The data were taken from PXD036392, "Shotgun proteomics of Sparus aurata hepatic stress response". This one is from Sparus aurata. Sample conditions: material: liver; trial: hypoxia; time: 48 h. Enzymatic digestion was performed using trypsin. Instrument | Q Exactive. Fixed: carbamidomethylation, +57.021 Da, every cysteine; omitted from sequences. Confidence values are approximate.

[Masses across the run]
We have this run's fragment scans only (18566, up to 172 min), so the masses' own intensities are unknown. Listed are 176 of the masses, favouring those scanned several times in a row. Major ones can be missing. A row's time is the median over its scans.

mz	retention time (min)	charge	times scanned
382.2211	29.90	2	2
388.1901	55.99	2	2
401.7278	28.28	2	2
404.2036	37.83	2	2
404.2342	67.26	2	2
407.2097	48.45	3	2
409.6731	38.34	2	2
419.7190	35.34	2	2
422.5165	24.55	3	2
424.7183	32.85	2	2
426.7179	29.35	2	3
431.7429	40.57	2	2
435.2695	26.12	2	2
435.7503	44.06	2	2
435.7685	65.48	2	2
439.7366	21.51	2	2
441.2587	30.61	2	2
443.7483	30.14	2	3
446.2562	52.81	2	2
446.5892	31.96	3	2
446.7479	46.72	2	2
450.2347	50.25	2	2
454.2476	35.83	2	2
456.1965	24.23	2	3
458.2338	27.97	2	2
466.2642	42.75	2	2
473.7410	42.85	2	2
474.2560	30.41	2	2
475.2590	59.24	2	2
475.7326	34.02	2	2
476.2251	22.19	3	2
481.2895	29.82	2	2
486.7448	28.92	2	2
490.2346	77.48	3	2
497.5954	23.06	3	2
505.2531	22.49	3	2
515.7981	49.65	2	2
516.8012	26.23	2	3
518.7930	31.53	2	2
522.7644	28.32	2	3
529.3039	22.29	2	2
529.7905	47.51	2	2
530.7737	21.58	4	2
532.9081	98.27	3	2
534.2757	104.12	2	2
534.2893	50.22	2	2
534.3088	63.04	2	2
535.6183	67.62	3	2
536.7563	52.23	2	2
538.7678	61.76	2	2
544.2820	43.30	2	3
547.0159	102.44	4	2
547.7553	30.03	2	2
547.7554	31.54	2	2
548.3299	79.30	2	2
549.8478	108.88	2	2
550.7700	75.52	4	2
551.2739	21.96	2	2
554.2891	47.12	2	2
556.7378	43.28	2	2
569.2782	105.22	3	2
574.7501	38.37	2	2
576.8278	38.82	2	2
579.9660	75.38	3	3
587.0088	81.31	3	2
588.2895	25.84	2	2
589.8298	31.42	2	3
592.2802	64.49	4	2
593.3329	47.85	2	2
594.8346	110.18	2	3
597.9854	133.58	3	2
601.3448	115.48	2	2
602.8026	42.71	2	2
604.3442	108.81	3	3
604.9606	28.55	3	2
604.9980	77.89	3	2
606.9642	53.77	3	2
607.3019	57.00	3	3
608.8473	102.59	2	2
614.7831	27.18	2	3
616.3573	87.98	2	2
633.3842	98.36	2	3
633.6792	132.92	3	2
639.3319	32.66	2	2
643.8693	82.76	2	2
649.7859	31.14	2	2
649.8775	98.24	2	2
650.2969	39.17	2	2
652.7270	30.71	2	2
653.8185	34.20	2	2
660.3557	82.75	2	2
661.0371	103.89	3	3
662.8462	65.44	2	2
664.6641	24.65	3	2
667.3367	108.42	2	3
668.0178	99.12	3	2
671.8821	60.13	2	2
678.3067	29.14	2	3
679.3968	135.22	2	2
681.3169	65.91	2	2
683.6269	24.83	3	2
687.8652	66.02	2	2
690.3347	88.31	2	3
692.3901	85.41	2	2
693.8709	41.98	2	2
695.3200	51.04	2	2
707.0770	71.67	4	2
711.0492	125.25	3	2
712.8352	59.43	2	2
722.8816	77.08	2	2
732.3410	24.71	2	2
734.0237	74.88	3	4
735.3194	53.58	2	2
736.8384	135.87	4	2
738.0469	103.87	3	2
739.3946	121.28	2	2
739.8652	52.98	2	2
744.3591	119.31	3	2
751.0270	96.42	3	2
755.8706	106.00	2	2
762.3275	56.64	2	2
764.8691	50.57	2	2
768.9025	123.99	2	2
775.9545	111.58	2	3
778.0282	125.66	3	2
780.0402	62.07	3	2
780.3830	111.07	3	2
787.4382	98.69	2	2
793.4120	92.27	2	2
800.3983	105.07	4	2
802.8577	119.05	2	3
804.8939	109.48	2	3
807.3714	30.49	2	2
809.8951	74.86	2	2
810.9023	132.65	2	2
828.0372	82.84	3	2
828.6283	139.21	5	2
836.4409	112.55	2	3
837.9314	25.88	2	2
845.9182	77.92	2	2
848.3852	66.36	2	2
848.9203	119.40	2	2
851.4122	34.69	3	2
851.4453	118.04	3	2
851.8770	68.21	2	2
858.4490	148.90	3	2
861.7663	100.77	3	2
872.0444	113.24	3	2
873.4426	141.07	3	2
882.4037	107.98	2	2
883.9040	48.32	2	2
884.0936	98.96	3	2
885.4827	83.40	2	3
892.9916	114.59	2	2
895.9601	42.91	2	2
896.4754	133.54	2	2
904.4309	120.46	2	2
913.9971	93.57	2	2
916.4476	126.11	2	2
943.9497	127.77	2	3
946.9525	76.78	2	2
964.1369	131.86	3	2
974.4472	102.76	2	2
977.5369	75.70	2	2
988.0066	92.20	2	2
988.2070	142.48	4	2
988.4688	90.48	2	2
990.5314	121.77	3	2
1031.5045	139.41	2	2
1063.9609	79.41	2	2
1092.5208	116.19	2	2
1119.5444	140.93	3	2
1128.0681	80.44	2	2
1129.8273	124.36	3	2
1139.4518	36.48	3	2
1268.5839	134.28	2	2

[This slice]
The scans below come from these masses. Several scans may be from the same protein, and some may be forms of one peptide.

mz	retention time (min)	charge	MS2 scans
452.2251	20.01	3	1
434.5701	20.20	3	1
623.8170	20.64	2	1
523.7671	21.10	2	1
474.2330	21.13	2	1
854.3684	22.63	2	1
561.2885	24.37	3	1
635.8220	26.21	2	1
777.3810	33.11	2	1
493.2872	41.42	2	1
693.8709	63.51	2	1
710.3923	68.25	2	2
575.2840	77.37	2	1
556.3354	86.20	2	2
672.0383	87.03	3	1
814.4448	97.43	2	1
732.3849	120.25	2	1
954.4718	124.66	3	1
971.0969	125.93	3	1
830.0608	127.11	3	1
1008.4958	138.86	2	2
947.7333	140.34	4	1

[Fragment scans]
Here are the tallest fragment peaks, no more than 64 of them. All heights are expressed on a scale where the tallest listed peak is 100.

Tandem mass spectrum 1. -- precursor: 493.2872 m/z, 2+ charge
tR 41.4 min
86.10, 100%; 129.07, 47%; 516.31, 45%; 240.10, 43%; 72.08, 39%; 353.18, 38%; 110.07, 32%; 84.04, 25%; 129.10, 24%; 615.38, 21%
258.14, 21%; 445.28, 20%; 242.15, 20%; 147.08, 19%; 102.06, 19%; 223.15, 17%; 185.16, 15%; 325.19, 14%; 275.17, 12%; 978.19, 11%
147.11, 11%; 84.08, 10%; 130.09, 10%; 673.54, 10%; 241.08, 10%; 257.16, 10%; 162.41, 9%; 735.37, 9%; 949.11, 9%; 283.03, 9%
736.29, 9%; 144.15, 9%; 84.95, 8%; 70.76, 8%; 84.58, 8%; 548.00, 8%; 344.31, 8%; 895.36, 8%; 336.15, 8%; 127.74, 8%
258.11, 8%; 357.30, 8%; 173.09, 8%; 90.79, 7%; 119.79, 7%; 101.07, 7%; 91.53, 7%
Call: EQLVAGLQK [99%]
Source protein: Aspartate aminotransferase (GOT2, A0A671UCE4)
Fragment matches:
147.11 → y1 +K
275.17 → y2 +Q
445.28 → y4 +GL
516.31 → y5 +A
615.38 → y6 +V
258.11 → b2 +EQ
129.10 → y1-H2O
130.09 → y1-NH3
257.16 → y2-H2O
258.14 → y2-NH3
240.10 → b2-H2O
241.08 → b2-NH3
353.18 → b3-H2O
102.06 → a1
129.07 → AG internal
242.15 → QL internal
72.08 → imm(V)
84.04 → imm(E-H2O)
84.08 → imm(K-NH3)
86.10 → imm(L/I)
101.07 → imm(Q)

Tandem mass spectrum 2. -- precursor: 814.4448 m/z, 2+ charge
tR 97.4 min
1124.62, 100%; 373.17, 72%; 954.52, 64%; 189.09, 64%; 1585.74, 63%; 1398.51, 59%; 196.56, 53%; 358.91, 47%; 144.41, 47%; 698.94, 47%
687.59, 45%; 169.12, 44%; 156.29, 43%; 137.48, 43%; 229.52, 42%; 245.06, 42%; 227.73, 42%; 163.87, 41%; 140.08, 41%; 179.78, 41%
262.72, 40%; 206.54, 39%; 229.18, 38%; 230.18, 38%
Call: STTTIGLVQALGAHMK [60%] / none of these [40%]
Source protein: C-1-tetrahydrofolate synthase, cytoplasmic (MTHFD1, A0A671XDP2), if the peptide is right
Fragment matches:
954.52 → y9
1124.62 → y11 +GL
189.09 → b2 +ST
373.17 → b4-H2O

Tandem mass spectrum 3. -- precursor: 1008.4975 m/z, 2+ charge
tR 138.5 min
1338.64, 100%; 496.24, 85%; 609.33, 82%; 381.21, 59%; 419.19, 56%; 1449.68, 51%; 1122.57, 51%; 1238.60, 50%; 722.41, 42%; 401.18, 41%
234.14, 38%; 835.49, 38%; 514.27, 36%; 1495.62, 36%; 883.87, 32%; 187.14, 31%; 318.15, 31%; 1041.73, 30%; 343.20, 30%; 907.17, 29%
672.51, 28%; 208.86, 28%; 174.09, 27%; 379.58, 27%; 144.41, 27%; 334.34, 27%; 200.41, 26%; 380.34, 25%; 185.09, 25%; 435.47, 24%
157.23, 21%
Call: FSTTLQTDDGDILLDFSK [90%]
Source protein: Glucose-6-phosphate isomerase (GPI, A0A671TGH4)
Fragment matches:
234.14 → y2 +SK
381.21 → y3 +F
496.24 → y4 +D
609.33 → y5 +L
722.41 → y6 +L
835.49 → y7 +I
1122.57 → y10 +DGD
1338.64 → y12 +TD
1449.68 → y13-NH3
318.15 → b3-H2O
419.19 → b4-H2O
343.20 → TLQ internal

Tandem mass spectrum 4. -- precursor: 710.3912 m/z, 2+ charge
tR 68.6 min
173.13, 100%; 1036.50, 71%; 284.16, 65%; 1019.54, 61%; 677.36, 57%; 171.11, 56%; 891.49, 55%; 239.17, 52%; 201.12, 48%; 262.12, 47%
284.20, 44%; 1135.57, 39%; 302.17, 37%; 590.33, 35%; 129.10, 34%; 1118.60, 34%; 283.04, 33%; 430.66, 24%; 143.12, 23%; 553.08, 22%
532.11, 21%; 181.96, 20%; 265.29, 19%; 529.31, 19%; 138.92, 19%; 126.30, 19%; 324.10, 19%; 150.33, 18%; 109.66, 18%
Call: SITVQTISGTGSLR [90%]
Source protein: Aspartate aminotransferase (GOT2, A0A671UCE4)
Fragment matches:
590.33 → y6
677.36 → y7 +S
891.49 → y9 +TI
1019.54 → y10 +Q
1118.60 → y11 +V
201.12 → b2 +SI
302.17 → b3 +T
284.16 → b3-H2O
173.13 → a2

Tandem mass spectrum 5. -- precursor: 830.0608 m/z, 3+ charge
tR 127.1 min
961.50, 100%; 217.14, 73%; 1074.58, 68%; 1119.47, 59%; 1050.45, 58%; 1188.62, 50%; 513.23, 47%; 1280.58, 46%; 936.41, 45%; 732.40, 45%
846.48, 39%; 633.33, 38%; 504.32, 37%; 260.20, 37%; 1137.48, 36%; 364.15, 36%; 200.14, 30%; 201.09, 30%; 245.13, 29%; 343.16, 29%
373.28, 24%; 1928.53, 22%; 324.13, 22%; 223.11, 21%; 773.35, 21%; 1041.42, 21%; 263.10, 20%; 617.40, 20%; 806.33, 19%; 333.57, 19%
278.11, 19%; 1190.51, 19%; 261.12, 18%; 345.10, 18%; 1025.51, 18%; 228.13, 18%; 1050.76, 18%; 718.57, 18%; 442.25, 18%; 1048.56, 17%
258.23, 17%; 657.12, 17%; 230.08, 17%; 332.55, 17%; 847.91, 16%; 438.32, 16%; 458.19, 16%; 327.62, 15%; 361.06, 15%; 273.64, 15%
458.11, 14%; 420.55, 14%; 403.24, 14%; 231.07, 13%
Call: MIMHPYYNSYNLDNDIMLIK [99%]
Source protein: trypsin (LOC115578952, A0A671W1D8)
Fragment matches:
260.20 → y2 +IK
373.28 → y3 +L
504.32 → y4 +M
617.40 → y5 +I
846.48 → y7 +ND
961.50 → y8 +D
1074.58 → y9 +L
1188.62 → y10 +N
245.13 → b2 +MI
513.23 → b4 +MH
773.35 → b6 +PY
936.41 → b7 +Y
1050.45 → b8 +N
1137.48 → b9 +S
1119.47 → b9-H2O
217.14 → a2
200.14 → NL-CO internal
228.13 → NL internal
230.08 → DN internal
261.12 → PY internal
278.11 → YN internal
343.16 → NLD internal
345.10 → DND internal
458.19 → LDND internal

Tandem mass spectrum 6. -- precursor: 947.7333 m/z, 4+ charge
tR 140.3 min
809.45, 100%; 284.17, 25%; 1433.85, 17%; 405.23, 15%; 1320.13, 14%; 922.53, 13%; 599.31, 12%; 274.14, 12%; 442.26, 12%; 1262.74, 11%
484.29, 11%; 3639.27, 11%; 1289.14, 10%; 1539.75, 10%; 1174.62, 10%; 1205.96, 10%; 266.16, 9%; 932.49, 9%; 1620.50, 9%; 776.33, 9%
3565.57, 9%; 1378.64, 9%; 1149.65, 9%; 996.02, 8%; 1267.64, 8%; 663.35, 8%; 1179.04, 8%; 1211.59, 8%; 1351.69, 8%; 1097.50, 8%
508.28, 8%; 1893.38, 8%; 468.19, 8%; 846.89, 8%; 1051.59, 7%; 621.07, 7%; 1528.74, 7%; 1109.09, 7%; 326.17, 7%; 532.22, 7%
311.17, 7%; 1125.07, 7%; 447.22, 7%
Call: TATEEEVLHSITEVNEN(+0.98)SSFHGLIVQLPLDSIHK [30%] / TATEEEVLHSITEVN(+0.98)ENSSFHGLIVQLPLDSIHK [30%] / none of these [40%]
Same sequence; the site is what is uncertain.
Source protein: C-1-tetrahydrofolate synthase, cytoplasmic (MTHFD1, A0A671XDP2), if the peptide is right
Fragment matches (first sequence):
284.17 → y2 +HK
484.29 → y4 +SI
599.31 → y5 +D
809.45 → y7 +PL
405.23 → y7 2+
922.53 → y8 +L
1149.65 → y10 +VQ
1262.74 → y11 +I
1125.07 → y20 2+
1174.62 → y21 2+ +V
1205.96 → y32 3+
274.14 → b3 +TAT
532.22 → b5 +EE
1097.50 → b10
1539.75 → b14
1320.13 → b24 2+
266.16 → y2-H2O
326.17 → PLD internal
663.35 → PLDSIH internal

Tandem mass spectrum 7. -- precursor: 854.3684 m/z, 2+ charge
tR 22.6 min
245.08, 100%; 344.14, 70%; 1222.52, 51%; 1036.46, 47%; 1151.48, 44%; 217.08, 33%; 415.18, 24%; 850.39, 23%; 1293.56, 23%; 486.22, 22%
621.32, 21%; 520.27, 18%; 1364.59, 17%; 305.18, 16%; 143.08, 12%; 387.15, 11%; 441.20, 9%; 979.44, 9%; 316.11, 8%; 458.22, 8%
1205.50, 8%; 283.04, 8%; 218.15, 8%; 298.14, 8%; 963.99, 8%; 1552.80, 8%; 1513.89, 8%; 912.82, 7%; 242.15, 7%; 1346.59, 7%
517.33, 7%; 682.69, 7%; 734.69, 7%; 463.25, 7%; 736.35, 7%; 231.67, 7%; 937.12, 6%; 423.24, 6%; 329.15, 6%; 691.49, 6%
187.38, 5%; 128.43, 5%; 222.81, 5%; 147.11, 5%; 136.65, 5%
Call: DEVAAADGENDTGSASAK [99%]
Source protein: DNA-(apurinic or apyrimidinic site) endonuclease (APEX1, A0A671VI81)
Fragment matches:
147.11 → y1 +K
218.15 → y2 +A
305.18 → y3 +S
463.25 → y5 +SA
520.27 → y6 +G
621.32 → y7 +T
736.35 → y8 +D
850.39 → y9 +N
979.44 → y10 +E
1036.46 → y11 +G
1151.48 → y12 +D
1222.52 → y13 +A
1293.56 → y14 +A
1364.59 → y15 +A
245.08 → b2 +DE
344.14 → b3 +V
415.18 → b4 +A
486.22 → b5 +A
1205.50 → y13-NH3
1346.59 → y15-H2O
217.08 → a2
458.22 → a5
143.08 → AA internal
242.15 → VAA internal
329.15 → AAAD internal

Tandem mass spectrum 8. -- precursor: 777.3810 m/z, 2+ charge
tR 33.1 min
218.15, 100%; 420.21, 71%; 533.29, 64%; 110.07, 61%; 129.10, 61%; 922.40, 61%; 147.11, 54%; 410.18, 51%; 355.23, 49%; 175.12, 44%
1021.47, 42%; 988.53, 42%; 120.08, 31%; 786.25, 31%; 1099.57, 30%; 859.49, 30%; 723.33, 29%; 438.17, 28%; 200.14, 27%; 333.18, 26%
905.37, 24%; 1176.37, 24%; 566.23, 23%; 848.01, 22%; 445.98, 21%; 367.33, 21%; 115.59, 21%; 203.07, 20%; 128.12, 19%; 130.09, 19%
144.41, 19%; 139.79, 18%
Call: ADNHQENLVLSDAK [99%]
Source protein: Endoplasmic reticulum resident protein 27 (erp27, A0A671YHN1)
Fragment matches:
147.11 → y1 +K
218.15 → y2 +A
333.18 → y3 +D
420.21 → y4 +S
533.29 → y5 +L
859.49 → y8 +NLV
988.53 → y9 +E
438.17 → b4
566.23 → b5 +Q
922.40 → b8 +ENL
1021.47 → b9 +V
129.10 → y1-H2O
130.09 → y1-NH3
200.14 → y2-H2O
1099.57 → y10-NH3
905.37 → b8-NH3
410.18 → a4
110.07 → imm(H)

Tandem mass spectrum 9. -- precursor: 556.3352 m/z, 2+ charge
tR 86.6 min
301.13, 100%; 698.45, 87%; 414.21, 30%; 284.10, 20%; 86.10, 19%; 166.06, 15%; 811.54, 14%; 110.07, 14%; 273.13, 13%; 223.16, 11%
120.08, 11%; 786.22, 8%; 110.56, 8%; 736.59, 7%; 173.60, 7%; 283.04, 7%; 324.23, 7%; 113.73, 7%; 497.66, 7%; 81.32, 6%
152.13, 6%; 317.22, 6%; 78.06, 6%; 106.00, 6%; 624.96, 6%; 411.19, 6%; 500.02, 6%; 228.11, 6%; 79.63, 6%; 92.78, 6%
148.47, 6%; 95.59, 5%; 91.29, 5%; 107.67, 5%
Call: YHIPLLLSR [90%]
Source protein: 5-hydroxyisourate hydrolase (LOC115580264, A0A671UUY3)
Fragment matches:
698.45 → y6
811.54 → y7 +I
301.13 → b2 +YH
414.21 → b3 +I
273.13 → a2
324.23 → IPL internal
86.10 → imm(L/I)
110.07 → imm(H)

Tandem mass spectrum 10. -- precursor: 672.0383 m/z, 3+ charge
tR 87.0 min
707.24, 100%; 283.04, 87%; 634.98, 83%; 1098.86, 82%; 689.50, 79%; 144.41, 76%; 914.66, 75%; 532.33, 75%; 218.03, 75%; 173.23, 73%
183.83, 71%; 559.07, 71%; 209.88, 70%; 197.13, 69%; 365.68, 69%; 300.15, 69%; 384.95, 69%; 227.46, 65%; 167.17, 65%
Call: no confident match

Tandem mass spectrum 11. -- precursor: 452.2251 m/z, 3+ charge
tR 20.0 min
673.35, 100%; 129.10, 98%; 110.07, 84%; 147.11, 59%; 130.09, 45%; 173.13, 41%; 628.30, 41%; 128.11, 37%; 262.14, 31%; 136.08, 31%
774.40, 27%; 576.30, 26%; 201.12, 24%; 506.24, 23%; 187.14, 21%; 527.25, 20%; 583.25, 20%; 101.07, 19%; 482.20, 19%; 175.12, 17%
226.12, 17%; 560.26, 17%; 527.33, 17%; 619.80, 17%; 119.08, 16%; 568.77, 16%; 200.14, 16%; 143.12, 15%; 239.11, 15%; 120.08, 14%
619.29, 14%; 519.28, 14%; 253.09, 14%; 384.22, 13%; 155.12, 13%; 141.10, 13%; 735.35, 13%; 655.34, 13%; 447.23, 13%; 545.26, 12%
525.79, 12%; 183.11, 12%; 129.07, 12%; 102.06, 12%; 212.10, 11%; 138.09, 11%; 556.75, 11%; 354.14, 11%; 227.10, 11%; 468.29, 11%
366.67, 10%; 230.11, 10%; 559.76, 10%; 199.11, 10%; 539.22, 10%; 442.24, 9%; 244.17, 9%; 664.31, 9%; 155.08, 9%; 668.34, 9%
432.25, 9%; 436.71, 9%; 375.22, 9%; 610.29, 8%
Call: VTQDHTPGSGLDK [99%]
Source protein: Hydroxymethylglutaryl-CoA synthase (HMGCS1, A0A671Y689)
Fragment matches:
147.11 → y1 +K
262.14 → y2 +D
375.22 → y3 +L
432.25 → y4 +G
519.28 → y5 +S
576.30 → y6 +G
673.35 → y7 +P
774.40 → y8 +T
628.30 → y12 2+
201.12 → b2 +VT
129.10 → y1-H2O
130.09 → y1-NH3
655.34 → y7-H2O
447.23 → y9-H2O 2+
568.77 → y11-H2O 2+
619.29 → y12-H2O 2+
183.11 → b2-H2O
173.13 → a2
155.08 → PG internal
199.11 → TP internal
212.10 → TQ-H2O internal
230.11 → TQ internal
239.11 → HT internal
253.09 → DH internal
354.14 → DHT internal
482.20 → TQDH internal
527.25 → PGSGLD internal
101.07 → imm(Q)
110.07 → imm(H)
619.80 → y12-H2O 2+ isotope

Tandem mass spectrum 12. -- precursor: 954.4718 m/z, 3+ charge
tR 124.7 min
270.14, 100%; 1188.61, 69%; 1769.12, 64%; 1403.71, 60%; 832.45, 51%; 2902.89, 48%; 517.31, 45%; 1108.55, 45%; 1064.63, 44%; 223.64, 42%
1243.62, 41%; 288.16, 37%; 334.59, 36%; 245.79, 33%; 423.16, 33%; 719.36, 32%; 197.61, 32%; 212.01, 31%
Call: TSVMQVTASLDSTHSQLQDLSDQLTR [90%]
Source protein: Desmoplakin (DSP, A0A671Y523)
Fragment matches:
517.31 → y4
719.36 → y6 +SD
832.45 → y7 +L
1188.61 → y10 +LQD
1403.71 → y12 +SQ
1108.55 → y20 2+
288.16 → b3 +TSV
270.14 → b3-H2O

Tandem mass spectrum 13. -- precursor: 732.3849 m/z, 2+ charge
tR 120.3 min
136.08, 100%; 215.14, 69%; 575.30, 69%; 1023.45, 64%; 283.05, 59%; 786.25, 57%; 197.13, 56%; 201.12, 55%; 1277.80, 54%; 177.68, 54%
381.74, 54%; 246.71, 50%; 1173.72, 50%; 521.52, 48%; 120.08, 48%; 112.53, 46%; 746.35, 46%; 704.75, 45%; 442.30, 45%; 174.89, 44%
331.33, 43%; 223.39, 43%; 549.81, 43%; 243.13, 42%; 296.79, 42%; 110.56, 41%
Call: ELYEQLIEVAEK [60%] / none of these [40%]
Source protein: Protein sel-1 homolog 1 (SEL1L, A0A671YDA7), if the peptide is right
Fragment matches:
575.30 → y5
243.13 → b2 +EL
215.14 → a2
136.08 → imm(Y)

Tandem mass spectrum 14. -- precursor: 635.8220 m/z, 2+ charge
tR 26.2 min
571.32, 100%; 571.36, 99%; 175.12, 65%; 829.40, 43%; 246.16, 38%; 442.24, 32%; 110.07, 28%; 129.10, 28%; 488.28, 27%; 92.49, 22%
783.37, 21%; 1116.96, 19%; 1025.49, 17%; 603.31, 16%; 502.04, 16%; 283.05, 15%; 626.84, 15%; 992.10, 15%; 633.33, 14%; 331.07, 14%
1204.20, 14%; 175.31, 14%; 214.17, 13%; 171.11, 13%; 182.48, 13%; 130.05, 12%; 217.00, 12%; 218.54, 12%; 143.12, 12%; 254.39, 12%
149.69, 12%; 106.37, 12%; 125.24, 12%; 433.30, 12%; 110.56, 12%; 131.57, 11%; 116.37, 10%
Call: AVRDPEDLEAR [99%]
Source protein: Hydroxyacid-oxoacid transhydrogenase, mitochondrial (ADHFE1, A0A671TVC4)
Fragment matches:
175.12 → y1 +R
246.16 → y2 +A
488.28 → y4 +LE
603.31 → y5 +D
829.40 → y7 +PE
171.11 → b2 +AV
442.24 → b4 +RD
783.37 → b7 +PED
1025.49 → b9 +LE
143.12 → a2

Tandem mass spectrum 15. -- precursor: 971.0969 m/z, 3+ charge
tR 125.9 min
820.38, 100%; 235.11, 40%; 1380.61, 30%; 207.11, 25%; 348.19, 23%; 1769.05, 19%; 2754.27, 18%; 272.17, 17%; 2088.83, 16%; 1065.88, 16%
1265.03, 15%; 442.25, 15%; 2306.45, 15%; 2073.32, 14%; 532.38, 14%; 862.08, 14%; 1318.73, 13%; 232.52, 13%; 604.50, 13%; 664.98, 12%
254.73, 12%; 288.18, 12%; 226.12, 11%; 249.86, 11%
Call: SFLYSVESHTGYFGDWSQPQYCPR [60%] / none of these [40%]
Source protein: Vitelline membrane outer layer 1 homolog (VMO1, A0A671WFK5), if the peptide is right
Fragment matches:
272.17 → y2 +PR
820.38 → y6
235.11 → b2 +SF
348.19 → b3 +L
207.11 → a2
226.12 → QP internal

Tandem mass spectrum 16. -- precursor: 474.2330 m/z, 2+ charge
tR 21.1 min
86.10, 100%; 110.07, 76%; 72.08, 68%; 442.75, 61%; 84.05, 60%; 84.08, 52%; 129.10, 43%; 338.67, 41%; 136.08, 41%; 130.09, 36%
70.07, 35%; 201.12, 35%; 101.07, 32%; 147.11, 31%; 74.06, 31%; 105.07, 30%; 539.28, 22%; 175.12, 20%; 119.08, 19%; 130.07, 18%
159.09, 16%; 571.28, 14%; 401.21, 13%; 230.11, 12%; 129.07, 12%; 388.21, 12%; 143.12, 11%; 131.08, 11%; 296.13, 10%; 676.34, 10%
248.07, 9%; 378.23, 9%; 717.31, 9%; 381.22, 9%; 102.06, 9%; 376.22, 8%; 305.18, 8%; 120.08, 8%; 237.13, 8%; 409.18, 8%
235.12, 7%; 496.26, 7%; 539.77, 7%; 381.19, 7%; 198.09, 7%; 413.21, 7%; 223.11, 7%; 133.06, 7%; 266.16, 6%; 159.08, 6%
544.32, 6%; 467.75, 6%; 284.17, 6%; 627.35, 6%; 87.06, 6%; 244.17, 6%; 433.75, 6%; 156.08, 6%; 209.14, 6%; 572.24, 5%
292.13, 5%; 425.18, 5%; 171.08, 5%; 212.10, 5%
Call: GDVHYASAK [99%]
Source protein: C-1-tetrahydrofolate synthase, cytoplasmic (MTHFD1, A0A671XDP2)
Fragment matches:
147.11 → y1 +K
305.18 → y3 +SA
376.22 → y4 +A
539.28 → y5 +Y
676.34 → y6 +H
338.67 → y6 2+
388.21 → y7 2+ +V
409.18 → b4
572.24 → b5 +Y
129.10 → y1-H2O
130.09 → y1-NH3
201.12 → y2-NH3
381.19 → a4
212.10 → ASA-H2O internal
230.11 → ASA internal
72.08 → imm(V)
84.08 → imm(K-NH3)
110.07 → imm(H)
136.08 → imm(Y)

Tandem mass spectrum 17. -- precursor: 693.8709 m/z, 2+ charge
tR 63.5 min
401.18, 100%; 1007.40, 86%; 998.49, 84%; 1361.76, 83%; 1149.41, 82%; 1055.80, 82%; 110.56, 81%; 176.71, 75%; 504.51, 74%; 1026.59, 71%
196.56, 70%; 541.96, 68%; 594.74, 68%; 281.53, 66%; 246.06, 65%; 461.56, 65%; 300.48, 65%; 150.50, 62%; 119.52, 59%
Call: REDAGAVLADTLR [60%] / none of these [40%]
Source protein: Hydroxyacid-oxoacid transhydrogenase, mitochondrial (ADHFE1, A0A671TVC4), if the peptide is right
Fragment matches:
401.18 → b3 +RED
998.49 → b10

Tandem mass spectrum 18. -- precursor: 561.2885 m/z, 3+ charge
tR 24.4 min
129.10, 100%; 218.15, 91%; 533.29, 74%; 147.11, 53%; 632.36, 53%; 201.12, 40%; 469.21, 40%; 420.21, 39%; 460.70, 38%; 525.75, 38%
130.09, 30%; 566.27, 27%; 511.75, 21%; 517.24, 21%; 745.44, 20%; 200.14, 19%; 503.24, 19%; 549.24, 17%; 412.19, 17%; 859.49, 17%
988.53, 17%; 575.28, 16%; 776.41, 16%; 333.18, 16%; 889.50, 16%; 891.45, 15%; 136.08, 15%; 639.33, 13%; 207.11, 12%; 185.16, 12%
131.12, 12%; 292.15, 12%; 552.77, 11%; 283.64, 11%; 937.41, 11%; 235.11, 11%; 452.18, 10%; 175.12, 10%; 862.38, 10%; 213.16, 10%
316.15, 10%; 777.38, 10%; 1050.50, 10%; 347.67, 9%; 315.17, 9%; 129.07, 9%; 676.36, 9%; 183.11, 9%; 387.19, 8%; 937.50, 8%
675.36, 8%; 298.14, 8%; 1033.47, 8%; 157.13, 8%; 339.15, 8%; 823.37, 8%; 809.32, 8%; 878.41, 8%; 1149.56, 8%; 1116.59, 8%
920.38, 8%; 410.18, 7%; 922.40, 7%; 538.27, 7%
Relative to scan 8, this peptide measures about 128.10 Da heavier. The peaks in common include scan 8's y1, y2, y3, y4, y5, y8 and y9. Shifted by that mass: scan 8's b4 to 566.27 (b5 here), b8 to 1050.50 (b9 here), b9 to 1149.56 (b10 here).
Call: KADNHQENLVLSDAK [99%]
Source protein: Endoplasmic reticulum resident protein 27 (erp27, A0A671YHN1)
Fragment matches:
147.11 → y1 +K
218.15 → y2 +A
333.18 → y3 +D
420.21 → y4 +S
533.29 → y5 +L
632.36 → y6 +V
745.44 → y7 +L
859.49 → y8 +N
988.53 → y9 +E
1116.59 → y10 +Q
777.38 → y14 2+
200.14 → b2 +KA
315.17 → b3 +D
566.27 → b5 +NH
283.64 → b5 2+
347.67 → b6 2+ +Q
823.37 → b7 +E
412.19 → b7 2+
937.41 → b8 +N
469.21 → b8 2+
1050.50 → b9 +L
525.75 → b9 2+
1149.56 → b10 +V
575.28 → b10 2+
129.10 → y1-H2O
130.09 → y1-NH3
201.12 → y2-NH3
316.15 → y3-NH3
183.11 → b2-NH3
298.14 → b3-NH3
549.24 → b5-NH3
339.15 → b6-NH3 2+
920.38 → b8-NH3
460.70 → b8-NH3 2+
1033.47 → b9-NH3
517.24 → b9-NH3 2+
538.27 → a5
185.16 → LV-CO internal
213.16 → LV internal
387.19 → LSDA internal

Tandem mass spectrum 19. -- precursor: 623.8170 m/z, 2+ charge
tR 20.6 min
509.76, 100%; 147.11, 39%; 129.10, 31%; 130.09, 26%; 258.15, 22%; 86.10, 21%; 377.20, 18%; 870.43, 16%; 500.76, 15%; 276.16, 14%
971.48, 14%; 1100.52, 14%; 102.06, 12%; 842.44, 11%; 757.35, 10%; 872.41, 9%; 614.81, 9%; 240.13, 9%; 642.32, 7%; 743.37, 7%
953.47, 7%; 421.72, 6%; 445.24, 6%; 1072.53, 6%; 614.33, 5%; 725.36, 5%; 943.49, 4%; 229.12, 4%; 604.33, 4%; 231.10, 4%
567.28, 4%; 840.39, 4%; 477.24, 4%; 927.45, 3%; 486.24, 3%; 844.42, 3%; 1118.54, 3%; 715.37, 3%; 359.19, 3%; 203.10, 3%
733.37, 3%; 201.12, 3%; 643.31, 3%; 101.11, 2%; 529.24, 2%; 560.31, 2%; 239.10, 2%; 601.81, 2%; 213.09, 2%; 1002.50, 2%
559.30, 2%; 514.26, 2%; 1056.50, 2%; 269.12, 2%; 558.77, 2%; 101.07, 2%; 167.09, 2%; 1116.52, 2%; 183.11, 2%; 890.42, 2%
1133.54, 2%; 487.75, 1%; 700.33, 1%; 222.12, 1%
Call: LDEREGGITEK [99%]
Source protein: Triosephosphate isomerase (TPI1, A0A671Y7U2)
Fragment matches:
147.11 → y1 +K
276.16 → y2 +E
377.20 → y3 +T
604.33 → y6 +GGI
733.37 → y7 +E
445.24 → y8 2+ +R
509.76 → y9 2+ +E
1133.54 → y10 +D
567.28 → y10 2+
229.12 → b2 +LD
514.26 → b4 +ER
643.31 → b5 +E
700.33 → b6 +G
757.35 → b7 +G
870.43 → b8 +I
971.48 → b9 +T
486.24 → b9 2+
1100.52 → b10 +E
129.10 → y1-H2O
130.09 → y1-NH3
258.15 → y2-H2O
359.19 → y3-H2O
500.76 → y9-H2O 2+
1116.52 → y10-NH3
558.77 → y10-NH3 2+
953.47 → b9-H2O
477.24 → b9-H2O 2+
201.12 → a2
842.44 → a8
943.49 → a9
1072.53 → a10
614.81 → p-H2O 2+
203.10 → TE-CO internal
213.09 → TE-H2O internal
231.10 → TE internal
86.10 → imm(L/I)
101.11 → imm(K)
102.06 → imm(E)

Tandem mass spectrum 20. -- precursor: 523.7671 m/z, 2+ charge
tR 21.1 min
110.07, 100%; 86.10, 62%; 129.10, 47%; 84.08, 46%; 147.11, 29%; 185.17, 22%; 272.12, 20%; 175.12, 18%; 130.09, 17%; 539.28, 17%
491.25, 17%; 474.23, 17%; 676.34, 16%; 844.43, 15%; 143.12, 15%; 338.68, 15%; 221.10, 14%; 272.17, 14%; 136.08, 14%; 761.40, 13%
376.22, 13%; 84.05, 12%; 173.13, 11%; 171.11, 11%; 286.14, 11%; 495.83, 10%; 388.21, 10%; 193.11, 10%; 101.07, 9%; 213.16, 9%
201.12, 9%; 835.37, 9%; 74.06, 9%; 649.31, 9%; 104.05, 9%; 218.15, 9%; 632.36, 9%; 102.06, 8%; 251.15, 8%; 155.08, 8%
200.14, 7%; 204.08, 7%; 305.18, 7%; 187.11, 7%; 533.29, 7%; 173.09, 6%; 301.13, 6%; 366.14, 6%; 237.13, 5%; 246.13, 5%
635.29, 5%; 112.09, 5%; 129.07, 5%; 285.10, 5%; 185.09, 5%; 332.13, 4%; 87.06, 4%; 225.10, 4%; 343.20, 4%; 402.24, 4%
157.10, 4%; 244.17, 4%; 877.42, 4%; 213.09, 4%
Relative to scan 16, this peptide measures about 99.07 Da heavier. Shared peaks include that scan's y1, y3, y4, y5, y6, y6 2+ and y7 2+.
Call: VGDVHYASAK [99%]
Source protein: C-1-tetrahydrofolate synthase, cytoplasmic (MTHFD1, A0A671XDP2)
Fragment matches:
147.11 → y1 +K
218.15 → y2 +A
305.18 → y3 +S
376.22 → y4 +A
539.28 → y5 +Y
676.34 → y6 +H
338.68 → y6 2+
388.21 → y7 2+ +V
474.23 → y9 2+ +GD
157.10 → b2 +VG
272.12 → b3 +D
130.09 → y1-NH3
200.14 → y2-H2O
201.12 → y2-NH3
129.10 → a2
237.13 → VH internal
301.13 → HY internal
84.08 → imm(K-NH3)
110.07 → imm(H)
136.08 → imm(Y)

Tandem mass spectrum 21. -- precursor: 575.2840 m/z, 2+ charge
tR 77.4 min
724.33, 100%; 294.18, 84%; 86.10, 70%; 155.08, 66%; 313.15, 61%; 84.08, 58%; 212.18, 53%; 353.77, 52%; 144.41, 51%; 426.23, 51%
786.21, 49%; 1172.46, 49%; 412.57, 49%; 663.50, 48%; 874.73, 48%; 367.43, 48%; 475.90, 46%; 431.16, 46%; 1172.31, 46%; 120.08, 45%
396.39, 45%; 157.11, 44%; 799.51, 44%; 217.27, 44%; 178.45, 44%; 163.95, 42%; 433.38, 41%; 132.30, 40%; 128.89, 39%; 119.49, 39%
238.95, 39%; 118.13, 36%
Call: PGASLPSMDFK [55%] / none of these [45%]
Source protein: Pyruvate carboxylase (PC, A0A671YZ76), if the peptide is right
Fragment matches:
294.18 → y2 +FK
724.33 → y6
155.08 → b2 +PG
313.15 → b4 +AS
426.23 → b5 +L
431.16 → PSMD internal
84.08 → imm(K-NH3)
86.10 → imm(L/I)
120.08 → imm(F)

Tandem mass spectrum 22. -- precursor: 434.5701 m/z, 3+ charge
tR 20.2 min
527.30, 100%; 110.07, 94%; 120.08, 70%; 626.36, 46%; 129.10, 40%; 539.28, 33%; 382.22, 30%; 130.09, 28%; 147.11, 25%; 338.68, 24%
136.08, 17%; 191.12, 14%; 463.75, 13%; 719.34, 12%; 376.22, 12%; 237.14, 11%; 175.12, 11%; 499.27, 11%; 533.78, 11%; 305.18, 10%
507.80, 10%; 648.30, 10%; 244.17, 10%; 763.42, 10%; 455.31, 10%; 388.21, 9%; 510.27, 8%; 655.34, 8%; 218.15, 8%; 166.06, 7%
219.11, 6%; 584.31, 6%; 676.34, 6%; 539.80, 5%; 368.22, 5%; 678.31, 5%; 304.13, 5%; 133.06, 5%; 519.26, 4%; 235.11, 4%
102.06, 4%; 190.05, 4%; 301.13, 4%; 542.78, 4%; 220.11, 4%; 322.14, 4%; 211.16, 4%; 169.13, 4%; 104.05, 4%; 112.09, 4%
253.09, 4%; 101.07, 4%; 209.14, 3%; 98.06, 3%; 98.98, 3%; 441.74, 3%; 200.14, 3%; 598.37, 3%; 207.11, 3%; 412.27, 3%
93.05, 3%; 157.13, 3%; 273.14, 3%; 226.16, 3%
Relative to scan 20, this peptide measures about 255.17 Da heavier. Recurring here: that scan's y1, y2, y3, y4, y5, y6, y6 2+ and y7 2+. Shifted by that mass: that scan's b2 to 412.27 (b4 here), b3 to 527.30 (b5 here).
Call: RVVGDVHYASAK [99%]
Source protein: C-1-tetrahydrofolate synthase, cytoplasmic (MTHFD1, A0A671XDP2)
Fragment matches:
147.11 → y1 +K
218.15 → y2 +A
305.18 → y3 +S
376.22 → y4 +A
539.28 → y5 +Y
676.34 → y6 +H
338.68 → y6 2+
388.21 → y7 2+ +V
412.27 → b4
527.30 → b5 +D
626.36 → b6 +V
763.42 → b7 +H
382.22 → b7 2+
463.75 → b8 2+ +Y
499.27 → b9 2+ +A
542.78 → b10 2+ +S
129.10 → y1-H2O
130.09 → y1-NH3
200.14 → y2-H2O
510.27 → b5-NH3
533.78 → b10-H2O 2+
598.37 → a6
207.11 → YA-CO internal
209.14 → VH-CO internal
235.11 → YA internal
237.14 → VH internal
273.14 → HY-CO internal
301.13 → HY internal
304.13 → YAS-H2O internal
322.14 → YAS internal
110.07 → imm(H)
112.09 → imm(R-NH3)
136.08 → imm(Y)

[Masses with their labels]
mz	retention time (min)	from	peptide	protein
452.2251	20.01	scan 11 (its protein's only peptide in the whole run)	VTQDHTPGSGLDK	HMGCS1 (rests on one peptide)
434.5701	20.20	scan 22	RVVGDVHYASAK	MTHFD1
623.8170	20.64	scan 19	LDEREGGITEK	TPI1
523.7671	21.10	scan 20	VGDVHYASAK	MTHFD1
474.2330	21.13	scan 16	GDVHYASAK	MTHFD1
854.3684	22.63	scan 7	DEVAAADGENDTGSASAK	APEX1
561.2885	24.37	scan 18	KADNHQENLVLSDAK	erp27
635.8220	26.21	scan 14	AVRDPEDLEAR	ADHFE1
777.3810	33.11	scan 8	ADNHQENLVLSDAK	erp27
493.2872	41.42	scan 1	EQLVAGLQK	GOT2
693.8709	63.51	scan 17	REDAGAVLADTLR (uncertain)	ADHFE1, if the peptide is right
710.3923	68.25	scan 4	SITVQTISGTGSLR	GOT2
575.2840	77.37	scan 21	PGASLPSMDFK (uncertain)	Pyruvate carboxylase (A0A671YZ76), if the peptide is right
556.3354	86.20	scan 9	YHIPLLLSR	5-hydroxyisourate hydrolase (A0A671UUY3)
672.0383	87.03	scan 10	unlabelled	-
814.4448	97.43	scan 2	STTTIGLVQALGAHMK (uncertain)	MTHFD1, if the peptide is right
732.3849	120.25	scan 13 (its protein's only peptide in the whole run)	ELYEQLIEVAEK (uncertain)	SEL1L, if the peptide is right (rests on one peptide)
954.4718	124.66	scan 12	TSVMQVTASLDSTHSQLQDLSDQLTR	DSP
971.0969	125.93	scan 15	SFLYSVESHTGYFGDWSQPQYCPR (uncertain)	VMO1, if the peptide is right
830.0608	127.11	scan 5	MIMHPYYNSYNLDNDIMLIK	trypsin (A0A671W1D8)
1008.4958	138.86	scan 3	FSTTLQTDDGDILLDFSK	GPI
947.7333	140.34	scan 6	TATEEEVLHSITEVNEN(+0.98)SSFHGLIVQLPLDSIHK (only a guess)	MTHFD1, if the peptide is right

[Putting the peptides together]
- Scans 1 and 4: 2 peptides of Aspartate aminotransferase (GOT2, A0A671UCE4). These scans cover residues 124-137 and 354-362 of its 428 residues.
- Scans 8 and 18: 2 peptides of Endoplasmic reticulum resident protein 27 (erp27, A0A671YHN1). These scans cover residues 94-108 of its 254 residues.
- Scans 16, 20 and 22: 3 peptides of C-1-tetrahydrofolate synthase, cytoplasmic (MTHFD1, A0A671XDP2). These scans cover residues 250-261 of its 934 residues. Scans 2 and 6 may belong here too.